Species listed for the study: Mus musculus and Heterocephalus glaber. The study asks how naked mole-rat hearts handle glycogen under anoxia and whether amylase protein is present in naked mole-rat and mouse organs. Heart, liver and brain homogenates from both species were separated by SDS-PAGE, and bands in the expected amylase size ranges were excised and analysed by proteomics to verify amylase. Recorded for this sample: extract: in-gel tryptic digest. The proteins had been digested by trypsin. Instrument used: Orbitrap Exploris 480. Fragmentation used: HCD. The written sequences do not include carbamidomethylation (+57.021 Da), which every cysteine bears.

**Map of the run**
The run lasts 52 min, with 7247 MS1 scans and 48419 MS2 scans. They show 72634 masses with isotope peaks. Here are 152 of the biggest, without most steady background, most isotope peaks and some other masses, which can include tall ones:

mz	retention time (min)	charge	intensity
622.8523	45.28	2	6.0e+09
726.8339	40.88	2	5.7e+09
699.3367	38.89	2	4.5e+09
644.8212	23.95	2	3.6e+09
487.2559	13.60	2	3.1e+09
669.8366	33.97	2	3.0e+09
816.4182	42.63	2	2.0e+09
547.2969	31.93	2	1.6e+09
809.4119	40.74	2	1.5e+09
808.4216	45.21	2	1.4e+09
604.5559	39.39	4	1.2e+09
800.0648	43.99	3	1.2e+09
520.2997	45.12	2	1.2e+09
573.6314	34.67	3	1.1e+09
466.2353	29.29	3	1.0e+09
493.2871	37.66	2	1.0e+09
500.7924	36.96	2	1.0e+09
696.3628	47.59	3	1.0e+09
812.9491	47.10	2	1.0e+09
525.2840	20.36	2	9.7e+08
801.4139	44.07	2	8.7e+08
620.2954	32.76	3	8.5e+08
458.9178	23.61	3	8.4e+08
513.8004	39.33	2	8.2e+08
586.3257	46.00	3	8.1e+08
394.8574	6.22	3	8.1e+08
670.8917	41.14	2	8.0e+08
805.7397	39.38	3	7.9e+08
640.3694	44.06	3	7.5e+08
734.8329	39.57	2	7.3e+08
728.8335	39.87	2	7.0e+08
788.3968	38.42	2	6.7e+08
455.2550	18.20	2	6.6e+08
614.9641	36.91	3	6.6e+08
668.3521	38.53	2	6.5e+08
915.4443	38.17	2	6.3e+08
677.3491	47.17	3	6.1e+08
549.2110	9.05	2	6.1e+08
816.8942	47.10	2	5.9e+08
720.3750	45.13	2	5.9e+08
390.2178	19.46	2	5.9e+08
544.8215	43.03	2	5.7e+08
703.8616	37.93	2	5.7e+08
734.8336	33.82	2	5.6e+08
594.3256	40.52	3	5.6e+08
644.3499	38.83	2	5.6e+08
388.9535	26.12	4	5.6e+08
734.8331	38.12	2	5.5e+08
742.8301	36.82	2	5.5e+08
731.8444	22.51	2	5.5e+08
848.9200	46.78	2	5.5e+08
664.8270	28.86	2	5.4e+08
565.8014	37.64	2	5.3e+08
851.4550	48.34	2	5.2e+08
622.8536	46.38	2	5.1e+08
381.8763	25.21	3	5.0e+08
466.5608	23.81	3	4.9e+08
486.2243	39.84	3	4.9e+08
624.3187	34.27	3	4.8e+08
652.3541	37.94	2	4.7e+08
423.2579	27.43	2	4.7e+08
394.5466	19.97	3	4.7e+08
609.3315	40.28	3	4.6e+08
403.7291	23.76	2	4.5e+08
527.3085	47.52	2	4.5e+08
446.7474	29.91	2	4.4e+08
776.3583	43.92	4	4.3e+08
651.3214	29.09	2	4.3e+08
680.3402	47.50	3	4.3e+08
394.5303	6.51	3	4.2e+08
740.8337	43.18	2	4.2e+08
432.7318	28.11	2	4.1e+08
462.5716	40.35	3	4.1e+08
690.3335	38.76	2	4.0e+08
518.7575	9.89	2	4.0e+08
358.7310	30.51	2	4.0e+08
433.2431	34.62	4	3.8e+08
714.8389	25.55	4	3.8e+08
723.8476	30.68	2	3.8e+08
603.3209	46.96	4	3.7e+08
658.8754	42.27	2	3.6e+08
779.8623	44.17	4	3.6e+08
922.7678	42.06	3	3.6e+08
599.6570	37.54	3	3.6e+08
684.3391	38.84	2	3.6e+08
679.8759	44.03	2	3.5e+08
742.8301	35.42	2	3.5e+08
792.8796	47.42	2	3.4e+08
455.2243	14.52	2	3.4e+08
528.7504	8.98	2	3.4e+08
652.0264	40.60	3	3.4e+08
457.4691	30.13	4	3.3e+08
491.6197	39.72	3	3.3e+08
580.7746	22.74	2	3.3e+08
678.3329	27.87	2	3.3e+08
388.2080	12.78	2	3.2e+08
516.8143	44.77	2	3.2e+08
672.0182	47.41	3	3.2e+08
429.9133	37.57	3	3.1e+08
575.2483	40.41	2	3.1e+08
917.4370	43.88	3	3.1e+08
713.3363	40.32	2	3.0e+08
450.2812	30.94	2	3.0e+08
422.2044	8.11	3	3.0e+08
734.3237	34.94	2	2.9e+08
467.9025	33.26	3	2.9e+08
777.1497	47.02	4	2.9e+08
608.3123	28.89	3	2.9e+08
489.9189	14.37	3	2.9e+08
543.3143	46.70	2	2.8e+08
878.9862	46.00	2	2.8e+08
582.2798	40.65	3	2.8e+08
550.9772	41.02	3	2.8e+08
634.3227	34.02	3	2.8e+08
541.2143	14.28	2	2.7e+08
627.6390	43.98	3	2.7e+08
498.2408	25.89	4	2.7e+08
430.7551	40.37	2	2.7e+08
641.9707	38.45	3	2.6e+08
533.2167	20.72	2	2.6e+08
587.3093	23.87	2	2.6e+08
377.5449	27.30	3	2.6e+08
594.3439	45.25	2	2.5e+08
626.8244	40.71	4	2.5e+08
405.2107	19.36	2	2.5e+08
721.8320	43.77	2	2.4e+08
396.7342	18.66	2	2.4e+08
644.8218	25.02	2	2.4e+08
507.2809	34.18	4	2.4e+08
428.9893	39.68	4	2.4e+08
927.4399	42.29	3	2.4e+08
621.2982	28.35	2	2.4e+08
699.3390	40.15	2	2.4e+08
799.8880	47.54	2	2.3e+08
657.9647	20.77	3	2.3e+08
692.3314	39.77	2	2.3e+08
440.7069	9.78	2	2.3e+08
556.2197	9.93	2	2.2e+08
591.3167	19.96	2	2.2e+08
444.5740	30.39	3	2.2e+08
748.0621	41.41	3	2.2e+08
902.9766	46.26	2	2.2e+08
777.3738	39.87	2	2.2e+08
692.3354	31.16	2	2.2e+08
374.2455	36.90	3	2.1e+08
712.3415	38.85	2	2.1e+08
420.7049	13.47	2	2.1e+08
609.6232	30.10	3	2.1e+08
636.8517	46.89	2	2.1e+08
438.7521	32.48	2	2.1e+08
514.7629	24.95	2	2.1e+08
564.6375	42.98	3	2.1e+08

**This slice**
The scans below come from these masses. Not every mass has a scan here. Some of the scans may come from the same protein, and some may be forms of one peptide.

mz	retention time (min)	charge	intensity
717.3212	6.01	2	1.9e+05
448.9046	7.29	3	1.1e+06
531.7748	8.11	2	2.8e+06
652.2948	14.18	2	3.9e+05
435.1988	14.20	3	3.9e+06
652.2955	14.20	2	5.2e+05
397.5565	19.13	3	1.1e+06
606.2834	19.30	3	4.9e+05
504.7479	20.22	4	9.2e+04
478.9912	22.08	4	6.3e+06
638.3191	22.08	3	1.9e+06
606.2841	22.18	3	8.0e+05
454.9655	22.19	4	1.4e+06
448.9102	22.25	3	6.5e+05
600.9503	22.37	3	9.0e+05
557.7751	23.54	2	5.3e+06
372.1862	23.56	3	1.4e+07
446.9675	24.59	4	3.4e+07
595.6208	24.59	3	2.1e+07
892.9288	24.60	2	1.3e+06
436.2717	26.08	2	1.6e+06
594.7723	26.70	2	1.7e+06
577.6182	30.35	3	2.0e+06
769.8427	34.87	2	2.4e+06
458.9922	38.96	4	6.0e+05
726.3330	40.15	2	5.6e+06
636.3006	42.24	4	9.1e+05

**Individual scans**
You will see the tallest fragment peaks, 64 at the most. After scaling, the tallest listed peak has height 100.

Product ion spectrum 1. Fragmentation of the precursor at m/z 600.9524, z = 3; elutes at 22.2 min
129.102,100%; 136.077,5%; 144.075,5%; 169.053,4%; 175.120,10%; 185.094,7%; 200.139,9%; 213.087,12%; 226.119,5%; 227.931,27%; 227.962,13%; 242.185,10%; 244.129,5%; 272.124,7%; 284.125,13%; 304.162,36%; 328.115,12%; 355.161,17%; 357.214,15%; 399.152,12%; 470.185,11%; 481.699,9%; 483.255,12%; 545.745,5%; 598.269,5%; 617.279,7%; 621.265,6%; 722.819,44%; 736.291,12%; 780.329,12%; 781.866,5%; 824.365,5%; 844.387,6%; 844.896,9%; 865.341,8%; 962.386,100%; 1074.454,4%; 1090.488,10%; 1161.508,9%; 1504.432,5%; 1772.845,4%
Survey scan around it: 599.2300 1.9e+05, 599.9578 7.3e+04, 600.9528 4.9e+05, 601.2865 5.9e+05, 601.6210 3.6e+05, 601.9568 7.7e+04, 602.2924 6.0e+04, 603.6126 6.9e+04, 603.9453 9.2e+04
First choice: IKDPDAAKPEDW[Oxidation]DER
How sure: likely
From: Calreticulin (Calr, P14211, Mus musculus), if the peptide is right
Explained peaks:
175.120 y(1)
304.162 y(2)
621.265 y(4)
736.291 y(5)
865.341 y(6)
962.386 y(7)
481.699 y(7)++
1090.488 y(8)
545.745 y(8)++
1161.508 y(9)
722.819 y(12)++
780.329 y(13)++
844.387 y(14)++
242.185 b(2)
357.214 b(3)
185.094 int DP-CO
200.139 int AK
213.087 int DP
244.129 int KD
284.125 int PDA
328.115 int DPD
355.161 int PDAA
399.152 int DPDA
483.255 int PDAAK
844.896 y(14)++ isotope

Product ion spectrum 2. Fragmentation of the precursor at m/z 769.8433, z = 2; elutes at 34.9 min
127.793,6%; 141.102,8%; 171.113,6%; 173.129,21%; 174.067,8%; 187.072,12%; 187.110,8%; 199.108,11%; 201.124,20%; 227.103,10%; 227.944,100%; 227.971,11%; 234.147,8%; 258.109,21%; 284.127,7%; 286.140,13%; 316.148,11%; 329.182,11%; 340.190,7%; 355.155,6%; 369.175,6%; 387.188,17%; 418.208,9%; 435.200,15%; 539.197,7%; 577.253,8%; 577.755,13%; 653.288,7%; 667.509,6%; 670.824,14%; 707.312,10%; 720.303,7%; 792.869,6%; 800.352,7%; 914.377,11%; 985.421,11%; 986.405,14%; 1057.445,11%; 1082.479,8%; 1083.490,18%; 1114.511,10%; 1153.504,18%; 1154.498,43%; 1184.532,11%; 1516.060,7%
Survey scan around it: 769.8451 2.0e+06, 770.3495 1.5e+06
First choice: no reliable match

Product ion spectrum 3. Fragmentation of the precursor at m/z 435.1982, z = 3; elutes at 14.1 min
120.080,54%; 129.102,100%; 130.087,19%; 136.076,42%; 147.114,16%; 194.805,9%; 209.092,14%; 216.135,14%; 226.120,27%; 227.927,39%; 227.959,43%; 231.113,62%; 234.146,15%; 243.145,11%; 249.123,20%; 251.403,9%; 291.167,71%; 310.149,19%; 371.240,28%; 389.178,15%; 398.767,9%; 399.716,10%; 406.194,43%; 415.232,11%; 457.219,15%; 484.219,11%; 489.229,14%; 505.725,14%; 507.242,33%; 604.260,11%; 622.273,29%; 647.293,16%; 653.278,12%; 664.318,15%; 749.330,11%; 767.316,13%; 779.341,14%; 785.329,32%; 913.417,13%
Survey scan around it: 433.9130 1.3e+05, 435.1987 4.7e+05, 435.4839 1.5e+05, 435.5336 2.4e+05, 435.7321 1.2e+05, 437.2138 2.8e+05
First choice: EFNKYDTDGSK
How sure: confident
From: Actin-related protein 3 (Actr3, Q99JY9, Mus musculus)
Explained peaks:
147.114 y(1)
234.146 y(2)
291.167 y(3)
406.194 y(4)
507.242 y(5)
622.273 y(6)
785.329 y(7)
913.417 y(8)
457.219 y(8)++
129.102 y(1)-H2O
130.087 y(1)-NH3
216.135 y(2)-H2O
489.229 y(5)-H2O
604.260 y(6)-H2O
767.316 y(7)-H2O
505.725 y(9)-NH3++
664.318 b(5)-H2O
779.341 b(6)-H2O
249.123 a(2)
243.145 int NK
120.080 F immonium
136.076 Y immonium

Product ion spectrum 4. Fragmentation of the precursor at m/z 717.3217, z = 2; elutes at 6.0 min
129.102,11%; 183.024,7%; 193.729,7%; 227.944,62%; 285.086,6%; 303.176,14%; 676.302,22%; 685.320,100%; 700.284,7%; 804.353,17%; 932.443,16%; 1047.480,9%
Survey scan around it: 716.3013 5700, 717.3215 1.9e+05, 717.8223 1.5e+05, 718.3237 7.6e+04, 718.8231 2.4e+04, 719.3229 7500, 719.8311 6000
First choice: [Gln->pyro-Glu]-QM[Oxidation]KDKQDEEQR
How sure: confident
From: Calreticulin (Calr, P14211, Mus musculus)
Explained peaks:
303.176 y(2)
676.302 y(5)
804.353 y(6)
932.443 y(7)
1047.480 y(8)
685.320 precursor-CH4SO++

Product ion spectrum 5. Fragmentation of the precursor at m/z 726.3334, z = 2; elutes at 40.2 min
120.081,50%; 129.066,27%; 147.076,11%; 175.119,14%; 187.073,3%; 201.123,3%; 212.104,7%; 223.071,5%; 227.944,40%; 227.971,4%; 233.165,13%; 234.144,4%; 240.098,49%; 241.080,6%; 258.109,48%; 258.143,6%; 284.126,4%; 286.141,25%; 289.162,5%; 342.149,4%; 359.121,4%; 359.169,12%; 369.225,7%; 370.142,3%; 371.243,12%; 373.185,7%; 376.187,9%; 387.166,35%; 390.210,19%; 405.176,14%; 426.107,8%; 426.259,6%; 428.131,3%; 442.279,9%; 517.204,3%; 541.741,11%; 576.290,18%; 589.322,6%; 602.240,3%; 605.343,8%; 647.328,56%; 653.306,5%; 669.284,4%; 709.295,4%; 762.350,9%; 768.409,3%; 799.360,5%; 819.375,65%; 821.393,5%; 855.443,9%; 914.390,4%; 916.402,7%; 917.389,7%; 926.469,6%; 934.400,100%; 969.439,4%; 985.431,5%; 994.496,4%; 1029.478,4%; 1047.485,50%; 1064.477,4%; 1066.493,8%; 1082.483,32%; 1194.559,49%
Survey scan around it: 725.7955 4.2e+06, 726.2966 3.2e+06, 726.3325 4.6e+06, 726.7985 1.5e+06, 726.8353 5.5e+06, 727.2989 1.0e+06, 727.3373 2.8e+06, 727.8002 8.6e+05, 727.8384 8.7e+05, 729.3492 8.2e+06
First choice: EQFLDGDAWTNR
How sure: confident
From: Calreticulin (Calr, P14211, Mus musculus)
Explained peaks:
175.119 y(1)
289.162 y(2)
390.210 y(3)
576.290 y(4)
647.328 y(5)
762.350 y(6)
819.375 y(7)
934.400 y(8)
1047.485 y(9)
1194.559 y(10)
258.109 b(2)
405.176 b(3)
373.185 y(3)-NH3
1029.478 y(9)-H2O
240.098 b(2)-H2O
241.080 b(2)-NH3
387.166 b(3)-H2O
187.073 int DA
286.141 int LDG
359.121 int DGDA
376.187 int FLD
120.081 F immonium

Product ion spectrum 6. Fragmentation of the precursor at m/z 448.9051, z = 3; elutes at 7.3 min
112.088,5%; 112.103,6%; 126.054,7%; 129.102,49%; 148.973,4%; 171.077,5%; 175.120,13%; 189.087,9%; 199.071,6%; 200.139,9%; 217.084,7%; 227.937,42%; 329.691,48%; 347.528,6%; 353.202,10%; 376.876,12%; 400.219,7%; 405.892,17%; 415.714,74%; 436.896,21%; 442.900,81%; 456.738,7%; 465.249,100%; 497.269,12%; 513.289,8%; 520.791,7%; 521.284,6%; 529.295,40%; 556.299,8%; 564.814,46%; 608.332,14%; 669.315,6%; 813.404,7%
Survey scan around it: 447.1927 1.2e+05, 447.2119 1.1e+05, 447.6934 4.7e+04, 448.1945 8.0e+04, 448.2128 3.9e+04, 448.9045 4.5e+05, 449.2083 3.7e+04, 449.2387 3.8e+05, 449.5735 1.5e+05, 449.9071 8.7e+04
First choice: ESAKVGDQAQRR
How sure: confident
From: Actin-related protein 3 (Actr3, Q99JY9, Mus musculus)
Explained peaks:
175.120 y(1)
329.691 y(5)++
415.714 y(7)++
465.249 y(8)++
529.295 y(9)++
353.202 y(9)+++
564.814 y(10)++
376.876 y(10)+++
608.332 y(11)++
405.892 y(11)+++
217.084 b(2)
513.289 y(4)-NH3
813.404 y(7)-NH3
456.738 y(8)-NH3++
520.791 y(9)-NH3++
556.299 y(10)-NH3++
199.071 b(2)-H2O
497.269 b(5)-H2O
669.315 b(7)-H2O
189.087 a(2)
442.900 precursor-H2O+++
200.139 int AK
400.219 int KVGD
112.088 R-NH3 immonium

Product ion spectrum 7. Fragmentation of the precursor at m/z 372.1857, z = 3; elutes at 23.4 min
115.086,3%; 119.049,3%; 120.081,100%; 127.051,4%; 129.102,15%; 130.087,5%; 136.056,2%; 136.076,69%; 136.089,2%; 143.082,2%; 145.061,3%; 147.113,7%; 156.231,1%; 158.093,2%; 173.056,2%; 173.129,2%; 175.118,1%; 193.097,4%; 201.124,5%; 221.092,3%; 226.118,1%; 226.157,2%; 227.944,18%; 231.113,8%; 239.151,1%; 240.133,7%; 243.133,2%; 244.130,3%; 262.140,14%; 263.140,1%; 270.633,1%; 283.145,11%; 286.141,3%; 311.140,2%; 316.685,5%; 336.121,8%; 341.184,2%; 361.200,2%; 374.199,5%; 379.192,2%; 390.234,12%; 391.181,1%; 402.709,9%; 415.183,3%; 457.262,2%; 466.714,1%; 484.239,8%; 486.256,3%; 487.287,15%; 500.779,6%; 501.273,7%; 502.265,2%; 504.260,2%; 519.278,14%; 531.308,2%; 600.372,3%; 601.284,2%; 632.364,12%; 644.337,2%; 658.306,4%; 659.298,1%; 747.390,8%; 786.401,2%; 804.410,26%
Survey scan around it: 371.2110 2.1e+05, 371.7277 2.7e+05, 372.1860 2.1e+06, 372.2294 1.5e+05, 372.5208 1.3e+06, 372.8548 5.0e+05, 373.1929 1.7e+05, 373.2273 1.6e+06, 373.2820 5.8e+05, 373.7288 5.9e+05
First choice: FYGDLEKDK
How sure: confident
From: Calreticulin (Calr, P14211, Mus musculus)
Explained peaks:
147.113 y(1)
262.140 y(2)
390.234 y(3)
519.278 y(4)
632.364 y(5)
316.685 y(5)++
747.390 y(6)
374.199 y(6)++
804.410 y(7)
402.709 y(7)++
484.239 y(8)++
311.140 b(2)
129.102 y(1)-H2O
130.087 y(1)-NH3
244.130 y(2)-H2O
501.273 y(4)-H2O
786.401 y(7)-H2O
283.145 a(2)
145.061 int GD-CO
173.056 int GD
193.097 int YG-CO
221.092 int YG
243.133 int LE
286.141 int GDL
336.121 int YGD
415.183 int GDLE
486.256 int DLEK
120.081 F immonium
136.076 Y immonium

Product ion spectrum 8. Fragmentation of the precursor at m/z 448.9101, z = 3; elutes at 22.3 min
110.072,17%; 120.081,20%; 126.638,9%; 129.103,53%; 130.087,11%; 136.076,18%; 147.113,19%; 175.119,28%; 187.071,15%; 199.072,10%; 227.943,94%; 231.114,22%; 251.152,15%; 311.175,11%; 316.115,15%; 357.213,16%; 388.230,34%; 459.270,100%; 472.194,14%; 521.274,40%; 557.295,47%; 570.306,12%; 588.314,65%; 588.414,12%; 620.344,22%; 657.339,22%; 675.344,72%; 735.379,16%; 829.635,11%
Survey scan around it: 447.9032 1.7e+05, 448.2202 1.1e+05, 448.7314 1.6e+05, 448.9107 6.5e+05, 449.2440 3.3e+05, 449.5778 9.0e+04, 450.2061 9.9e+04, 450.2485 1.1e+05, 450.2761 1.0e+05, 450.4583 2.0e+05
First choice: IKGEELSEANVR
How sure: confident
From: Dynactin subunit 1 (Dctn1, O08788, Mus musculus)
Explained peaks:
175.119 y(1)
388.230 y(3)
459.270 y(4)
588.314 y(5)
675.344 y(6)
557.295 b(5)
570.306 y(5)-H2O
657.339 y(6)-H2O
187.071 int GE
316.115 int GEE

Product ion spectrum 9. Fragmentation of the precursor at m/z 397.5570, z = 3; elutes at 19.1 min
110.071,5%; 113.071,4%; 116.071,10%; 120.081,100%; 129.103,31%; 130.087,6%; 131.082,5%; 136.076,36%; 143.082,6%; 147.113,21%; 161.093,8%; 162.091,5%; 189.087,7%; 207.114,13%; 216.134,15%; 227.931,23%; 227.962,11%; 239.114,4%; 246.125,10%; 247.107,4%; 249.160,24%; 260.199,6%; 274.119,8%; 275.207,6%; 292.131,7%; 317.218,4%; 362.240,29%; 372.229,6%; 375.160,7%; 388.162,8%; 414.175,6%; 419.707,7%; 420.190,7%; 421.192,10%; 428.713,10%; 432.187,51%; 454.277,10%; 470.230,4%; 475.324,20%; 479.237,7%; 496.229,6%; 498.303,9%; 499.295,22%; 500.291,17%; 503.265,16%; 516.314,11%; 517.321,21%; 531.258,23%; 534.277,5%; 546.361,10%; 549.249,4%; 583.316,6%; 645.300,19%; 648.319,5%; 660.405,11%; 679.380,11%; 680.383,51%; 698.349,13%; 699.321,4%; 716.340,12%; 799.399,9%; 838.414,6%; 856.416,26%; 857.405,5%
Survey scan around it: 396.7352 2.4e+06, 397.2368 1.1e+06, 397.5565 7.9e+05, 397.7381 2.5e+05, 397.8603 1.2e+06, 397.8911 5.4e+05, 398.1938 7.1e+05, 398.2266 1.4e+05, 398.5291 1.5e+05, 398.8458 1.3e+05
First choice: QYT[Dehydrated]GVNAISKK
How sure: probable
From: Actin-related protein 3 (Actr3, Q99JY9, Mus musculus)
Explained peaks:
147.113 y(1)
275.207 y(2)
362.240 y(3)
475.324 y(4)
546.361 y(5)
660.405 y(6)
292.131 b(2)
432.187 b(4)
531.258 b(5)
645.300 b(6)
716.340 b(7)
129.103 y(1)-H2O
130.087 y(1)-NH3
274.119 b(2)-H2O
414.175 b(4)-H2O
503.265 a(5)
136.076 Y immonium

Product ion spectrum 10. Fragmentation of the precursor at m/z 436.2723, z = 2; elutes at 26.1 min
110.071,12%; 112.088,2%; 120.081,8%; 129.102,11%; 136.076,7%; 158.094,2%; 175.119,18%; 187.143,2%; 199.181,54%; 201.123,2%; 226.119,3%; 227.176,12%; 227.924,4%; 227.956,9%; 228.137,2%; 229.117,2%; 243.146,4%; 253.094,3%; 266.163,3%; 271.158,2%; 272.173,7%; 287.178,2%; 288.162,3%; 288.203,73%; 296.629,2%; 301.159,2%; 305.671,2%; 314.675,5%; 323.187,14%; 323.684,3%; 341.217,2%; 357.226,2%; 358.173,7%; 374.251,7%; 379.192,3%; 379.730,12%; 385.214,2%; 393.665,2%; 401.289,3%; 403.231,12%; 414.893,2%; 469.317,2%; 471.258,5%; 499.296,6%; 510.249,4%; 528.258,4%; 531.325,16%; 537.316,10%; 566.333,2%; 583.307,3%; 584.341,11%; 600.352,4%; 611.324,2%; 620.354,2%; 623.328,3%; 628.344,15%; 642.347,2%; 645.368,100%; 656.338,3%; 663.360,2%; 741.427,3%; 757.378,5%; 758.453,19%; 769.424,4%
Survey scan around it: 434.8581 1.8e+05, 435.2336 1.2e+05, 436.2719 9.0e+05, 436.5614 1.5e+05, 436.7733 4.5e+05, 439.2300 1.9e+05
First choice: LINKDIR
How sure: confident
From: Calreticulin (Calr, P14211, Mus musculus)
Explained peaks:
175.119 y(1)
288.203 y(2)
403.231 y(3)
531.325 y(4)
266.163 y(4)++
645.368 y(5)
323.187 y(5)++
758.453 y(6)
379.730 y(6)++
227.176 b(2)
341.217 b(3)
469.317 b(4)
584.341 b(5)
158.094 y(1)-NH3
628.344 y(5)-NH3
314.675 y(5)-NH3++
741.427 y(6)-NH3
566.333 b(5)-H2O
199.181 a(2)
201.123 int DI-CO
228.137 int IN
229.117 int DI
243.146 int NK
358.173 int NKD
471.258 int INKD
112.088 R-NH3 immonium

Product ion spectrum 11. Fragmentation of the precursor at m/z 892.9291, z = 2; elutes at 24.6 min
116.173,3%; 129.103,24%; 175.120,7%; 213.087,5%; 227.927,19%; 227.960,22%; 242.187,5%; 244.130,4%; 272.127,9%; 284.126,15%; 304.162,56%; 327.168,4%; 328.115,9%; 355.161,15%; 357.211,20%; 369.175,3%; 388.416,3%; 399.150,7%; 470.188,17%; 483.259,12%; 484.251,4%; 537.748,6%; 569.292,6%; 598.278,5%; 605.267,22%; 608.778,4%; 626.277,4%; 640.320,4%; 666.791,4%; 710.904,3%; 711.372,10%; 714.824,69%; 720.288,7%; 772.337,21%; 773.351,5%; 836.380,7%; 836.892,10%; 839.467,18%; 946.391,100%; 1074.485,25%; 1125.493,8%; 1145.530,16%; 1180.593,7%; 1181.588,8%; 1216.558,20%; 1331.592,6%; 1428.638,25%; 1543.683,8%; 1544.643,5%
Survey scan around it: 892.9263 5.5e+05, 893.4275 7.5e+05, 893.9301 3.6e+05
First choice: IKDPDAAKPEDWDER
How sure: confident
From: Calreticulin (Calr, P14211, Mus musculus)
Explained peaks:
175.120 y(1)
304.162 y(2)
605.267 y(4)
720.288 y(5)
946.391 y(7)
1074.485 y(8)
537.748 y(8)++
1145.530 y(9)
1216.558 y(10)
608.778 y(10)++
1331.592 y(11)
1428.638 y(12)
714.824 y(12)++
1543.683 y(13)
772.337 y(13)++
836.380 y(14)++
242.187 b(2)
357.211 b(3)
569.292 b(5)
640.320 b(6)
711.372 b(7)
839.467 b(8)
1180.593 b(11)
213.087 int DP
244.130 int KD
284.126 int PDA
328.115 int DPD
355.161 int PDAA
399.150 int DPDA
483.259 int PDAAK
1181.588 b(11) isotope

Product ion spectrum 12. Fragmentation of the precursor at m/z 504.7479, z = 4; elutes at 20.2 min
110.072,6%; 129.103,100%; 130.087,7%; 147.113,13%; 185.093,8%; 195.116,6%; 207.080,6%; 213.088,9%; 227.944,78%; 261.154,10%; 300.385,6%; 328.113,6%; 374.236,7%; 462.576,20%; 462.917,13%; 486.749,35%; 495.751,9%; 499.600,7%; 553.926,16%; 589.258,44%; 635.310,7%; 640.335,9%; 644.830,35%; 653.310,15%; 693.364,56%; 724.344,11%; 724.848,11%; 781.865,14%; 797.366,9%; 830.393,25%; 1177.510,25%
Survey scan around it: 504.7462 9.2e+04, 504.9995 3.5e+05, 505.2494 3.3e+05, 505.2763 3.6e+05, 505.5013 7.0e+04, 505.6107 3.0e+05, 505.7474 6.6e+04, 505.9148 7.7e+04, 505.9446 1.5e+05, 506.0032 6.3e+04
First choice: IKDPDAAKPEDW[Dioxidation]DERAK
How sure: unlikely
From: Calreticulin (Calr, P14211, Mus musculus), if the peptide is right
Explained peaks:
147.113 y(1)
1177.510 y(9)
589.258 y(9)++
653.310 y(10)++
724.344 y(12)++
781.865 y(13)++
830.393 y(14)++
553.926 y(14)+++
640.335 b(6)
129.103 y(1)-H2O
130.087 y(1)-NH3
693.364 b(7)-H2O
328.113 int DPD
724.848 y(12)++ isotope

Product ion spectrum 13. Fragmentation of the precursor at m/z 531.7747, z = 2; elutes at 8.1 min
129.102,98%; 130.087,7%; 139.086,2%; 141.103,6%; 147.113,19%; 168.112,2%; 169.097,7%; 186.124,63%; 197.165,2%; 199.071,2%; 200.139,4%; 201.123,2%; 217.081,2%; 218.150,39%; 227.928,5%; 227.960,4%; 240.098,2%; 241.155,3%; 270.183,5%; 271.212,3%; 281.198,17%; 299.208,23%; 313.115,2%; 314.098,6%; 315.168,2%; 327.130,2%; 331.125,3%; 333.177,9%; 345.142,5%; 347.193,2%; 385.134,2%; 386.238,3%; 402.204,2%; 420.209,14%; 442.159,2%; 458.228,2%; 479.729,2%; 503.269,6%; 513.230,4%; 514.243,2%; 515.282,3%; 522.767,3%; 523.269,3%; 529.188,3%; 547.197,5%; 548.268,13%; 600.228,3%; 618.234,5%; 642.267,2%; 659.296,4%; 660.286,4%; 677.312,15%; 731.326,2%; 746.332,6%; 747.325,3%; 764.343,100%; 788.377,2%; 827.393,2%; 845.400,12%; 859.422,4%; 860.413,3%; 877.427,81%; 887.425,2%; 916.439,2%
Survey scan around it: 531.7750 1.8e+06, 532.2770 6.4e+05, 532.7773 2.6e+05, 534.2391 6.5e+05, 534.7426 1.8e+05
First choice: GKISMHDFK
How sure: probable
From: EF-hand calcium-binding domain-containing protein 6 (Efcab6, A0AAX6P7N3, Heterocephalus glaber)
Explained peaks:
147.113 y(1)
677.312 y(5)
764.343 y(6)
877.427 y(7)
503.269 y(8)++
186.124 b(2)
299.208 b(3)
386.238 b(4)
916.439 b(8)
129.102 y(1)-H2O
130.087 y(1)-NH3
659.296 y(5)-H2O
660.286 y(5)-NH3
746.332 y(6)-H2O
747.325 y(6)-NH3
859.422 y(7)-H2O
860.413 y(7)-NH3
168.112 b(2)-H2O
169.097 b(2)-NH3
281.198 b(3)-H2O
271.212 a(3)
522.767 precursor-H2O++
523.269 precursor-NH3++
201.123 int IS

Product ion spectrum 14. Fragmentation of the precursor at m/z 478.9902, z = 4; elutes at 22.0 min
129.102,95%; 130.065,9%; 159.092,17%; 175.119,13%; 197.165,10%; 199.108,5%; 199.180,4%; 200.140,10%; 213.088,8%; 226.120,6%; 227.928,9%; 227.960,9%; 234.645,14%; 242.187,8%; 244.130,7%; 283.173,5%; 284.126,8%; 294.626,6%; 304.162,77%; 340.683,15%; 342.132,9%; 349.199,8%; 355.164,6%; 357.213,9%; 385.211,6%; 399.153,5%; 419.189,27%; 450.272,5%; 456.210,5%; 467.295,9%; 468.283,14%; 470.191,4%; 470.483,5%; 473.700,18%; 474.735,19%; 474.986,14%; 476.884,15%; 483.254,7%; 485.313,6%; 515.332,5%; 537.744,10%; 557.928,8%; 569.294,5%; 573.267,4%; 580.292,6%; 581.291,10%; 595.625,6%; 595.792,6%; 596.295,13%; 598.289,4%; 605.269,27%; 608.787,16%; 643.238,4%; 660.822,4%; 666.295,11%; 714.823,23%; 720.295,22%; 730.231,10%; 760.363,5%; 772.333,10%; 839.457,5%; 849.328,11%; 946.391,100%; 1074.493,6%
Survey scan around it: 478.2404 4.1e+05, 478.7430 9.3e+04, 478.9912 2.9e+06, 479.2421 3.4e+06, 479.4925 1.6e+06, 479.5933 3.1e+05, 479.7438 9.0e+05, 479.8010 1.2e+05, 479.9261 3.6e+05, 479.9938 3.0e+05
Against scan 11, this peptide measures about 128.09 Da heavier. The peaks in common include that scan's y(4), y(5), y(7), y(8), y(8)++, y(10)++, y(12)++ and y(13)++. Moved by the same mass: scan 11's b(7) to 839.457 (b(8) here).
First choice: KIKDPDAAKPEDWDER
How sure: confident
From: Calreticulin (Calr, P14211, Mus musculus)
Explained peaks:
175.119 y(1)
304.162 y(2)
419.189 y(3)
605.269 y(4)
720.295 y(5)
849.328 y(6)
946.391 y(7)
473.700 y(7)++
1074.493 y(8)
537.744 y(8)++
573.267 y(9)++
608.787 y(10)++
666.295 y(11)++
714.823 y(12)++
476.884 y(12)+++
772.333 y(13)++
557.928 y(14)+++
595.625 y(15)+++
242.187 b(2)
485.313 b(4)
349.199 b(6)++
839.457 b(8)
580.292 b(15)+++
294.626 y(4)-NH3++
467.295 b(4)-H2O
468.283 b(4)-NH3
234.645 b(4)-NH3++
283.173 b(5)-NH3++
340.683 b(6)-NH3++
474.735 precursor-NH3++++
200.140 int AK
213.088 int DP
244.130 int KD
284.126 int PDA
342.132 int PED
355.164 int PDAA
357.213 int IKD
399.153 int DPDA
456.210 int KDPD
483.254 int PDAAK
643.238 int PEDWD
159.092 W immonium
474.986 precursor-NH3++++ isotope

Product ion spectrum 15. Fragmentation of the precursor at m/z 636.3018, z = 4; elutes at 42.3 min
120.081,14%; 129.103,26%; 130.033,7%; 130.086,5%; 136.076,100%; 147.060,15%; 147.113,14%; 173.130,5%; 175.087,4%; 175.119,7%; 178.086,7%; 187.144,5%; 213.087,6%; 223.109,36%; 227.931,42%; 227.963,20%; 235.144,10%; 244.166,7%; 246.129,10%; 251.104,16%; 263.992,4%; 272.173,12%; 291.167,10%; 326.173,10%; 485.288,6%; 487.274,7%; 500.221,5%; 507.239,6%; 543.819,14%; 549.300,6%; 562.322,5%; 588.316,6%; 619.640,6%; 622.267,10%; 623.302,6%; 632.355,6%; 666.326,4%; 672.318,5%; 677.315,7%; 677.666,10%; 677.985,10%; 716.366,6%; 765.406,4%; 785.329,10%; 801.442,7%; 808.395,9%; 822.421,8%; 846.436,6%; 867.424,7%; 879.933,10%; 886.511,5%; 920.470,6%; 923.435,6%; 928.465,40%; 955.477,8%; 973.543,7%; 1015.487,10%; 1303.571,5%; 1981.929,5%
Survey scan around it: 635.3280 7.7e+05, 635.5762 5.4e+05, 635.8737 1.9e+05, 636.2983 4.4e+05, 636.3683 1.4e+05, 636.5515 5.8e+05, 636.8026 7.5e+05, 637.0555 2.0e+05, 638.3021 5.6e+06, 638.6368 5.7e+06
Compared with scan 3, this peptide measures about 1238.61 Da heavier. Shared peaks include scan 3's y(1), y(3), y(5), y(6) and y(7).
First choice: YSYICPDLVKEFNKYDTDGSK
How sure: confident
From: a variant or close relative of Actin-related protein 3 (Actr3, Q99JY9, Mus musculus)
Explained peaks:
147.113 y(1)
291.167 y(3)
507.239 y(5)
622.267 y(6)
785.329 y(7)
1303.571 y(11)
822.421 y(14)++
879.933 y(15)++
928.465 y(16)++
251.104 b(2)
129.103 y(1)-H2O
130.086 y(1)-NH3
223.109 a(2)
213.087 int PD
326.173 int PDL
120.081 F immonium
136.076 Y immonium

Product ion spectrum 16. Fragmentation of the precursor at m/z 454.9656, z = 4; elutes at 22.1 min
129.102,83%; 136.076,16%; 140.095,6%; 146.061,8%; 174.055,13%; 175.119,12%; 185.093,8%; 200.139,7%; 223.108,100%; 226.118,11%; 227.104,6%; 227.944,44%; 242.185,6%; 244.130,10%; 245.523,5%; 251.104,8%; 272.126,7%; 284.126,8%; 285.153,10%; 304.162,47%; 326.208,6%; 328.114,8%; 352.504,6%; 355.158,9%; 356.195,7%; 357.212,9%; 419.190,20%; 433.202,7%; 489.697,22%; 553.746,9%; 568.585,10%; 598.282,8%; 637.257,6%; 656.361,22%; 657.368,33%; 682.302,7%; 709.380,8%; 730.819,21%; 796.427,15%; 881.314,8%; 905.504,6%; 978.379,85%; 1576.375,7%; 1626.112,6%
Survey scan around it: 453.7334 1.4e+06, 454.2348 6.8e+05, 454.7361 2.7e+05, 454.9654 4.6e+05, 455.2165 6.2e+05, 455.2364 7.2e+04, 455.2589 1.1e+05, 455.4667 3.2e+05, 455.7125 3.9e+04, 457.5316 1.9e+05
Relative to scan 11, this peptide measures about 31.99 Da heavier. Shared peaks include that scan's b(2), b(3), y(1) and y(2). Moved by the same mass, divided by the ion's charge: that scan's y(4) to 637.257, y(7) to 978.379, y(8)++ to 553.746, y(12)++ to 730.819.
First choice: IKDPDAAKPEDW[Dioxidation]DER
How sure: probable
From: Calreticulin (Calr, P14211, Mus musculus)
Explained peaks:
175.119 y(1)
304.162 y(2)
419.190 y(3)
637.257 y(4)
881.314 y(6)
978.379 y(7)
489.697 y(7)++
553.746 y(8)++
682.302 y(11)++
730.819 y(12)++
568.585 y(14)+++
242.185 b(2)
357.212 b(3)
285.153 b(5)++
284.126 int PDA
328.114 int DPD
355.158 int PDAA

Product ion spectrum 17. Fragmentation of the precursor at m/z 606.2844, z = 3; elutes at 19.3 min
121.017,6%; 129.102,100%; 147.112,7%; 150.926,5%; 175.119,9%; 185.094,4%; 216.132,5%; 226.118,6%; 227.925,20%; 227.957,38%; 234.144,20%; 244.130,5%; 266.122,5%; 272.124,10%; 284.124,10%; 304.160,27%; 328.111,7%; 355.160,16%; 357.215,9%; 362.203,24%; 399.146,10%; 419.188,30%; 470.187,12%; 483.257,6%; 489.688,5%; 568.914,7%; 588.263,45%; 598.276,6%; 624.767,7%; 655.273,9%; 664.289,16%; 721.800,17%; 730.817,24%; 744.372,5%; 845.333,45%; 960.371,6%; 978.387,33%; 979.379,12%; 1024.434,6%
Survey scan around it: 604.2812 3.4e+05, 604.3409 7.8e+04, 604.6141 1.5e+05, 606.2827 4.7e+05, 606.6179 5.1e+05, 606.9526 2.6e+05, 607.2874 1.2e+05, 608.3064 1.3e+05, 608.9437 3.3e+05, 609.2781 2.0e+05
First choice: IKDPDAAKPEDW[Dioxidation]DER
How sure: unlikely
From: Calreticulin (Calr, P14211, Mus musculus), if the peptide is right
Explained peaks:
175.119 y(1)
304.160 y(2)
419.188 y(3)
978.387 y(7)
489.688 y(7)++
624.767 y(10)++
730.817 y(12)++
357.215 b(3)
960.371 y(7)-H2O
721.800 y(12)-H2O++
284.124 int PDA
328.111 int DPD
355.160 int PDAA
483.257 int PDAAK

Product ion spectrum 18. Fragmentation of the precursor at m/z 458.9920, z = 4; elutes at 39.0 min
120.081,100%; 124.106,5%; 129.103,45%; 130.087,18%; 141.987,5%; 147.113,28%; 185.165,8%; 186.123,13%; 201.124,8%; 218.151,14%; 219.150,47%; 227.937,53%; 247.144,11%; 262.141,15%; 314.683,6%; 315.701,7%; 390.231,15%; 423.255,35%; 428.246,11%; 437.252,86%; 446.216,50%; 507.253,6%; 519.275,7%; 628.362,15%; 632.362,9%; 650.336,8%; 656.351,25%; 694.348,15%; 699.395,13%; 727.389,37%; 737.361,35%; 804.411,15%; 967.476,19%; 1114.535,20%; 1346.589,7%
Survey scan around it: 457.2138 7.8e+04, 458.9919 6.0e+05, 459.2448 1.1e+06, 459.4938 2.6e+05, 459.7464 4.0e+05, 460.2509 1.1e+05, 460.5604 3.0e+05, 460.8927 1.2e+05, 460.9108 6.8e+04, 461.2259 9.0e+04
Compared with scan 7, the neutral mass is about 718.40 Da heavier. The peaks in common include scan 7's y(1), y(2), y(3), y(4), y(5) and y(7).
First choice: FVLSSGKFYGDLEKDK
How sure: confident
From: Calreticulin (Calr, P14211, Mus musculus)
Explained peaks:
147.113 y(1)
262.141 y(2)
390.231 y(3)
519.275 y(4)
632.362 y(5)
804.411 y(7)
967.476 y(8)
1114.535 y(9)
650.336 y(11)++
737.361 y(13)++
247.144 b(2)
129.103 y(1)-H2O
130.087 y(1)-NH3
219.150 a(2)
186.123 int GK
201.124 int LS
120.081 F immonium

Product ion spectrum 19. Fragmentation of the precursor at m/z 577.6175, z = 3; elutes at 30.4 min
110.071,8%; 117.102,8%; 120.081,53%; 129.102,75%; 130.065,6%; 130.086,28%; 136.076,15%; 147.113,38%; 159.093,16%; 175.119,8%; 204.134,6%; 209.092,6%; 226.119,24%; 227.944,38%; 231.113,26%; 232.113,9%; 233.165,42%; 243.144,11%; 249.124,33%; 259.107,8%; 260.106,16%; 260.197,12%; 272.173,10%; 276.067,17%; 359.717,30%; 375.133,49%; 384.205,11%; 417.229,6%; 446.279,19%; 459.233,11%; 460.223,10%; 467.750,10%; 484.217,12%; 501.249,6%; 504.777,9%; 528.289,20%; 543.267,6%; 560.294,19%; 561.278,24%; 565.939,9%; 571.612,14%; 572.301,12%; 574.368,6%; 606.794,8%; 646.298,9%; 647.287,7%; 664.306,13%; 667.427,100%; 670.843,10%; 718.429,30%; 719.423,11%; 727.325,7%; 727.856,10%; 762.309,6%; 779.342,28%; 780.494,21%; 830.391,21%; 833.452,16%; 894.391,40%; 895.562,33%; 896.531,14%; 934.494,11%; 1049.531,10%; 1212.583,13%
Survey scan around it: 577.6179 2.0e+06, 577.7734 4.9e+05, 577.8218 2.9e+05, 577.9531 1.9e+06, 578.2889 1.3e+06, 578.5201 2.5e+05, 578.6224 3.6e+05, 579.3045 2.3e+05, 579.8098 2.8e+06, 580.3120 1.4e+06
Relative to scan 3, the neutral mass is about 427.26 Da heavier. Shared peaks include that scan's y(1). Shifted by that mass: scan 3's y(3) to 718.429 (y(6) here), y(4) to 833.452 (y(7) here), y(5) to 934.494 (y(8) here), y(6) to 1049.531 (y(9) here), y(7) to 1212.583 (y(10) here).
First choice: EFNKYDTDGSKWIK
How sure: confident
From: Actin-related protein 3 (Actr3, Q99JY9, Mus musculus)
Explained peaks:
147.113 y(1)
260.197 y(2)
446.279 y(3)
574.368 y(4)
718.429 y(6)
359.717 y(6)++
833.452 y(7)
417.229 y(7)++
934.494 y(8)
467.750 y(8)++
1049.531 y(9)
1212.583 y(10)
606.794 y(10)++
670.843 y(11)++
727.856 y(12)++
129.102 y(1)-H2O
130.086 y(1)-NH3
459.233 y(8)-NH3++
259.107 b(2)-H2O
501.249 b(4)-H2O
664.306 b(5)-H2O
779.342 b(6)-H2O
727.325 b(12)-H2O++
249.124 a(2)
571.612 precursor-H2O+++
120.081 F immonium
136.076 Y immonium
159.093 W immonium

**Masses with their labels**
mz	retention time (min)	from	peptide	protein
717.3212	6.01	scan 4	[Gln->pyro-Glu]-QM[Oxidation]KDKQDEEQR	Calr
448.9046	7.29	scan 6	ESAKVGDQAQRR	Actr3
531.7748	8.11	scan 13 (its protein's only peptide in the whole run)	GKISMHDFK	Efcab6 (rests on one peptide)
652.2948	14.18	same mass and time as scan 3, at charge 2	EFNKYDTDGSK	Actr3
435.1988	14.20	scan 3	EFNKYDTDGSK	Actr3
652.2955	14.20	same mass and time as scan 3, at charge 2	EFNKYDTDGSK	Actr3
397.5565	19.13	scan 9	QYT[Dehydrated]GVNAISKK	Actr3
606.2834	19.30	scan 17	IKDPDAAKPEDW[Dioxidation]DER (only a guess)	Calr, if the peptide is right
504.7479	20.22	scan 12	IKDPDAAKPEDW[Dioxidation]DERAK (only a guess)	Calr, if the peptide is right
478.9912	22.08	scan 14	KIKDPDAAKPEDWDER	Calr
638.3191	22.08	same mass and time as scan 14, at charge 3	KIKDPDAAKPEDWDER	Calr
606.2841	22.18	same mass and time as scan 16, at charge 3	IKDPDAAKPEDW[Dioxidation]DER	Calr
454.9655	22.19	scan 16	IKDPDAAKPEDW[Dioxidation]DER	Calr
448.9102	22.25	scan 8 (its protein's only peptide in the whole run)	IKGEELSEANVR	Dctn1 (rests on one peptide)
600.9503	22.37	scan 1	IKDPDAAKPEDW[Oxidation]DER (uncertain)	Calr, if the peptide is right
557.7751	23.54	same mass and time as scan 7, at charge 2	FYGDLEKDK	Calr
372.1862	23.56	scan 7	FYGDLEKDK	Calr
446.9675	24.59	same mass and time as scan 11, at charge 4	IKDPDAAKPEDWDER	Calr
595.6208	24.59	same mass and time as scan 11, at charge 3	IKDPDAAKPEDWDER	Calr
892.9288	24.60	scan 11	IKDPDAAKPEDWDER	Calr
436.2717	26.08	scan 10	LINKDIR	Calr
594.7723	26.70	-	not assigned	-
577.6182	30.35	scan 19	EFNKYDTDGSKWIK	Actr3
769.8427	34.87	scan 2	not assigned	-
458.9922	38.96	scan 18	FVLSSGKFYGDLEKDK	Calr
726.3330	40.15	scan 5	EQFLDGDAWTNR	Calr
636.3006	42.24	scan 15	YSYICPDLVKEFNKYDTDGSK	a variant or close relative of Actr3

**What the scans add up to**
- Scans 3, 6, 9, 15 and 19: 5 peptides of Actin-related protein 3 (Actr3, Q99JY9, Mus musculus) or of its close relatives.
- Scans 4, 5, 7, 10, 11, 14, 16 and 18: 7 peptides of Calreticulin (Calr, P14211, Mus musculus). These scans cover residues 25-36, 49-64, 156-162, 207-222 and 356-366 of its 416 residues. Scans 1, 12 and 17 may belong here too.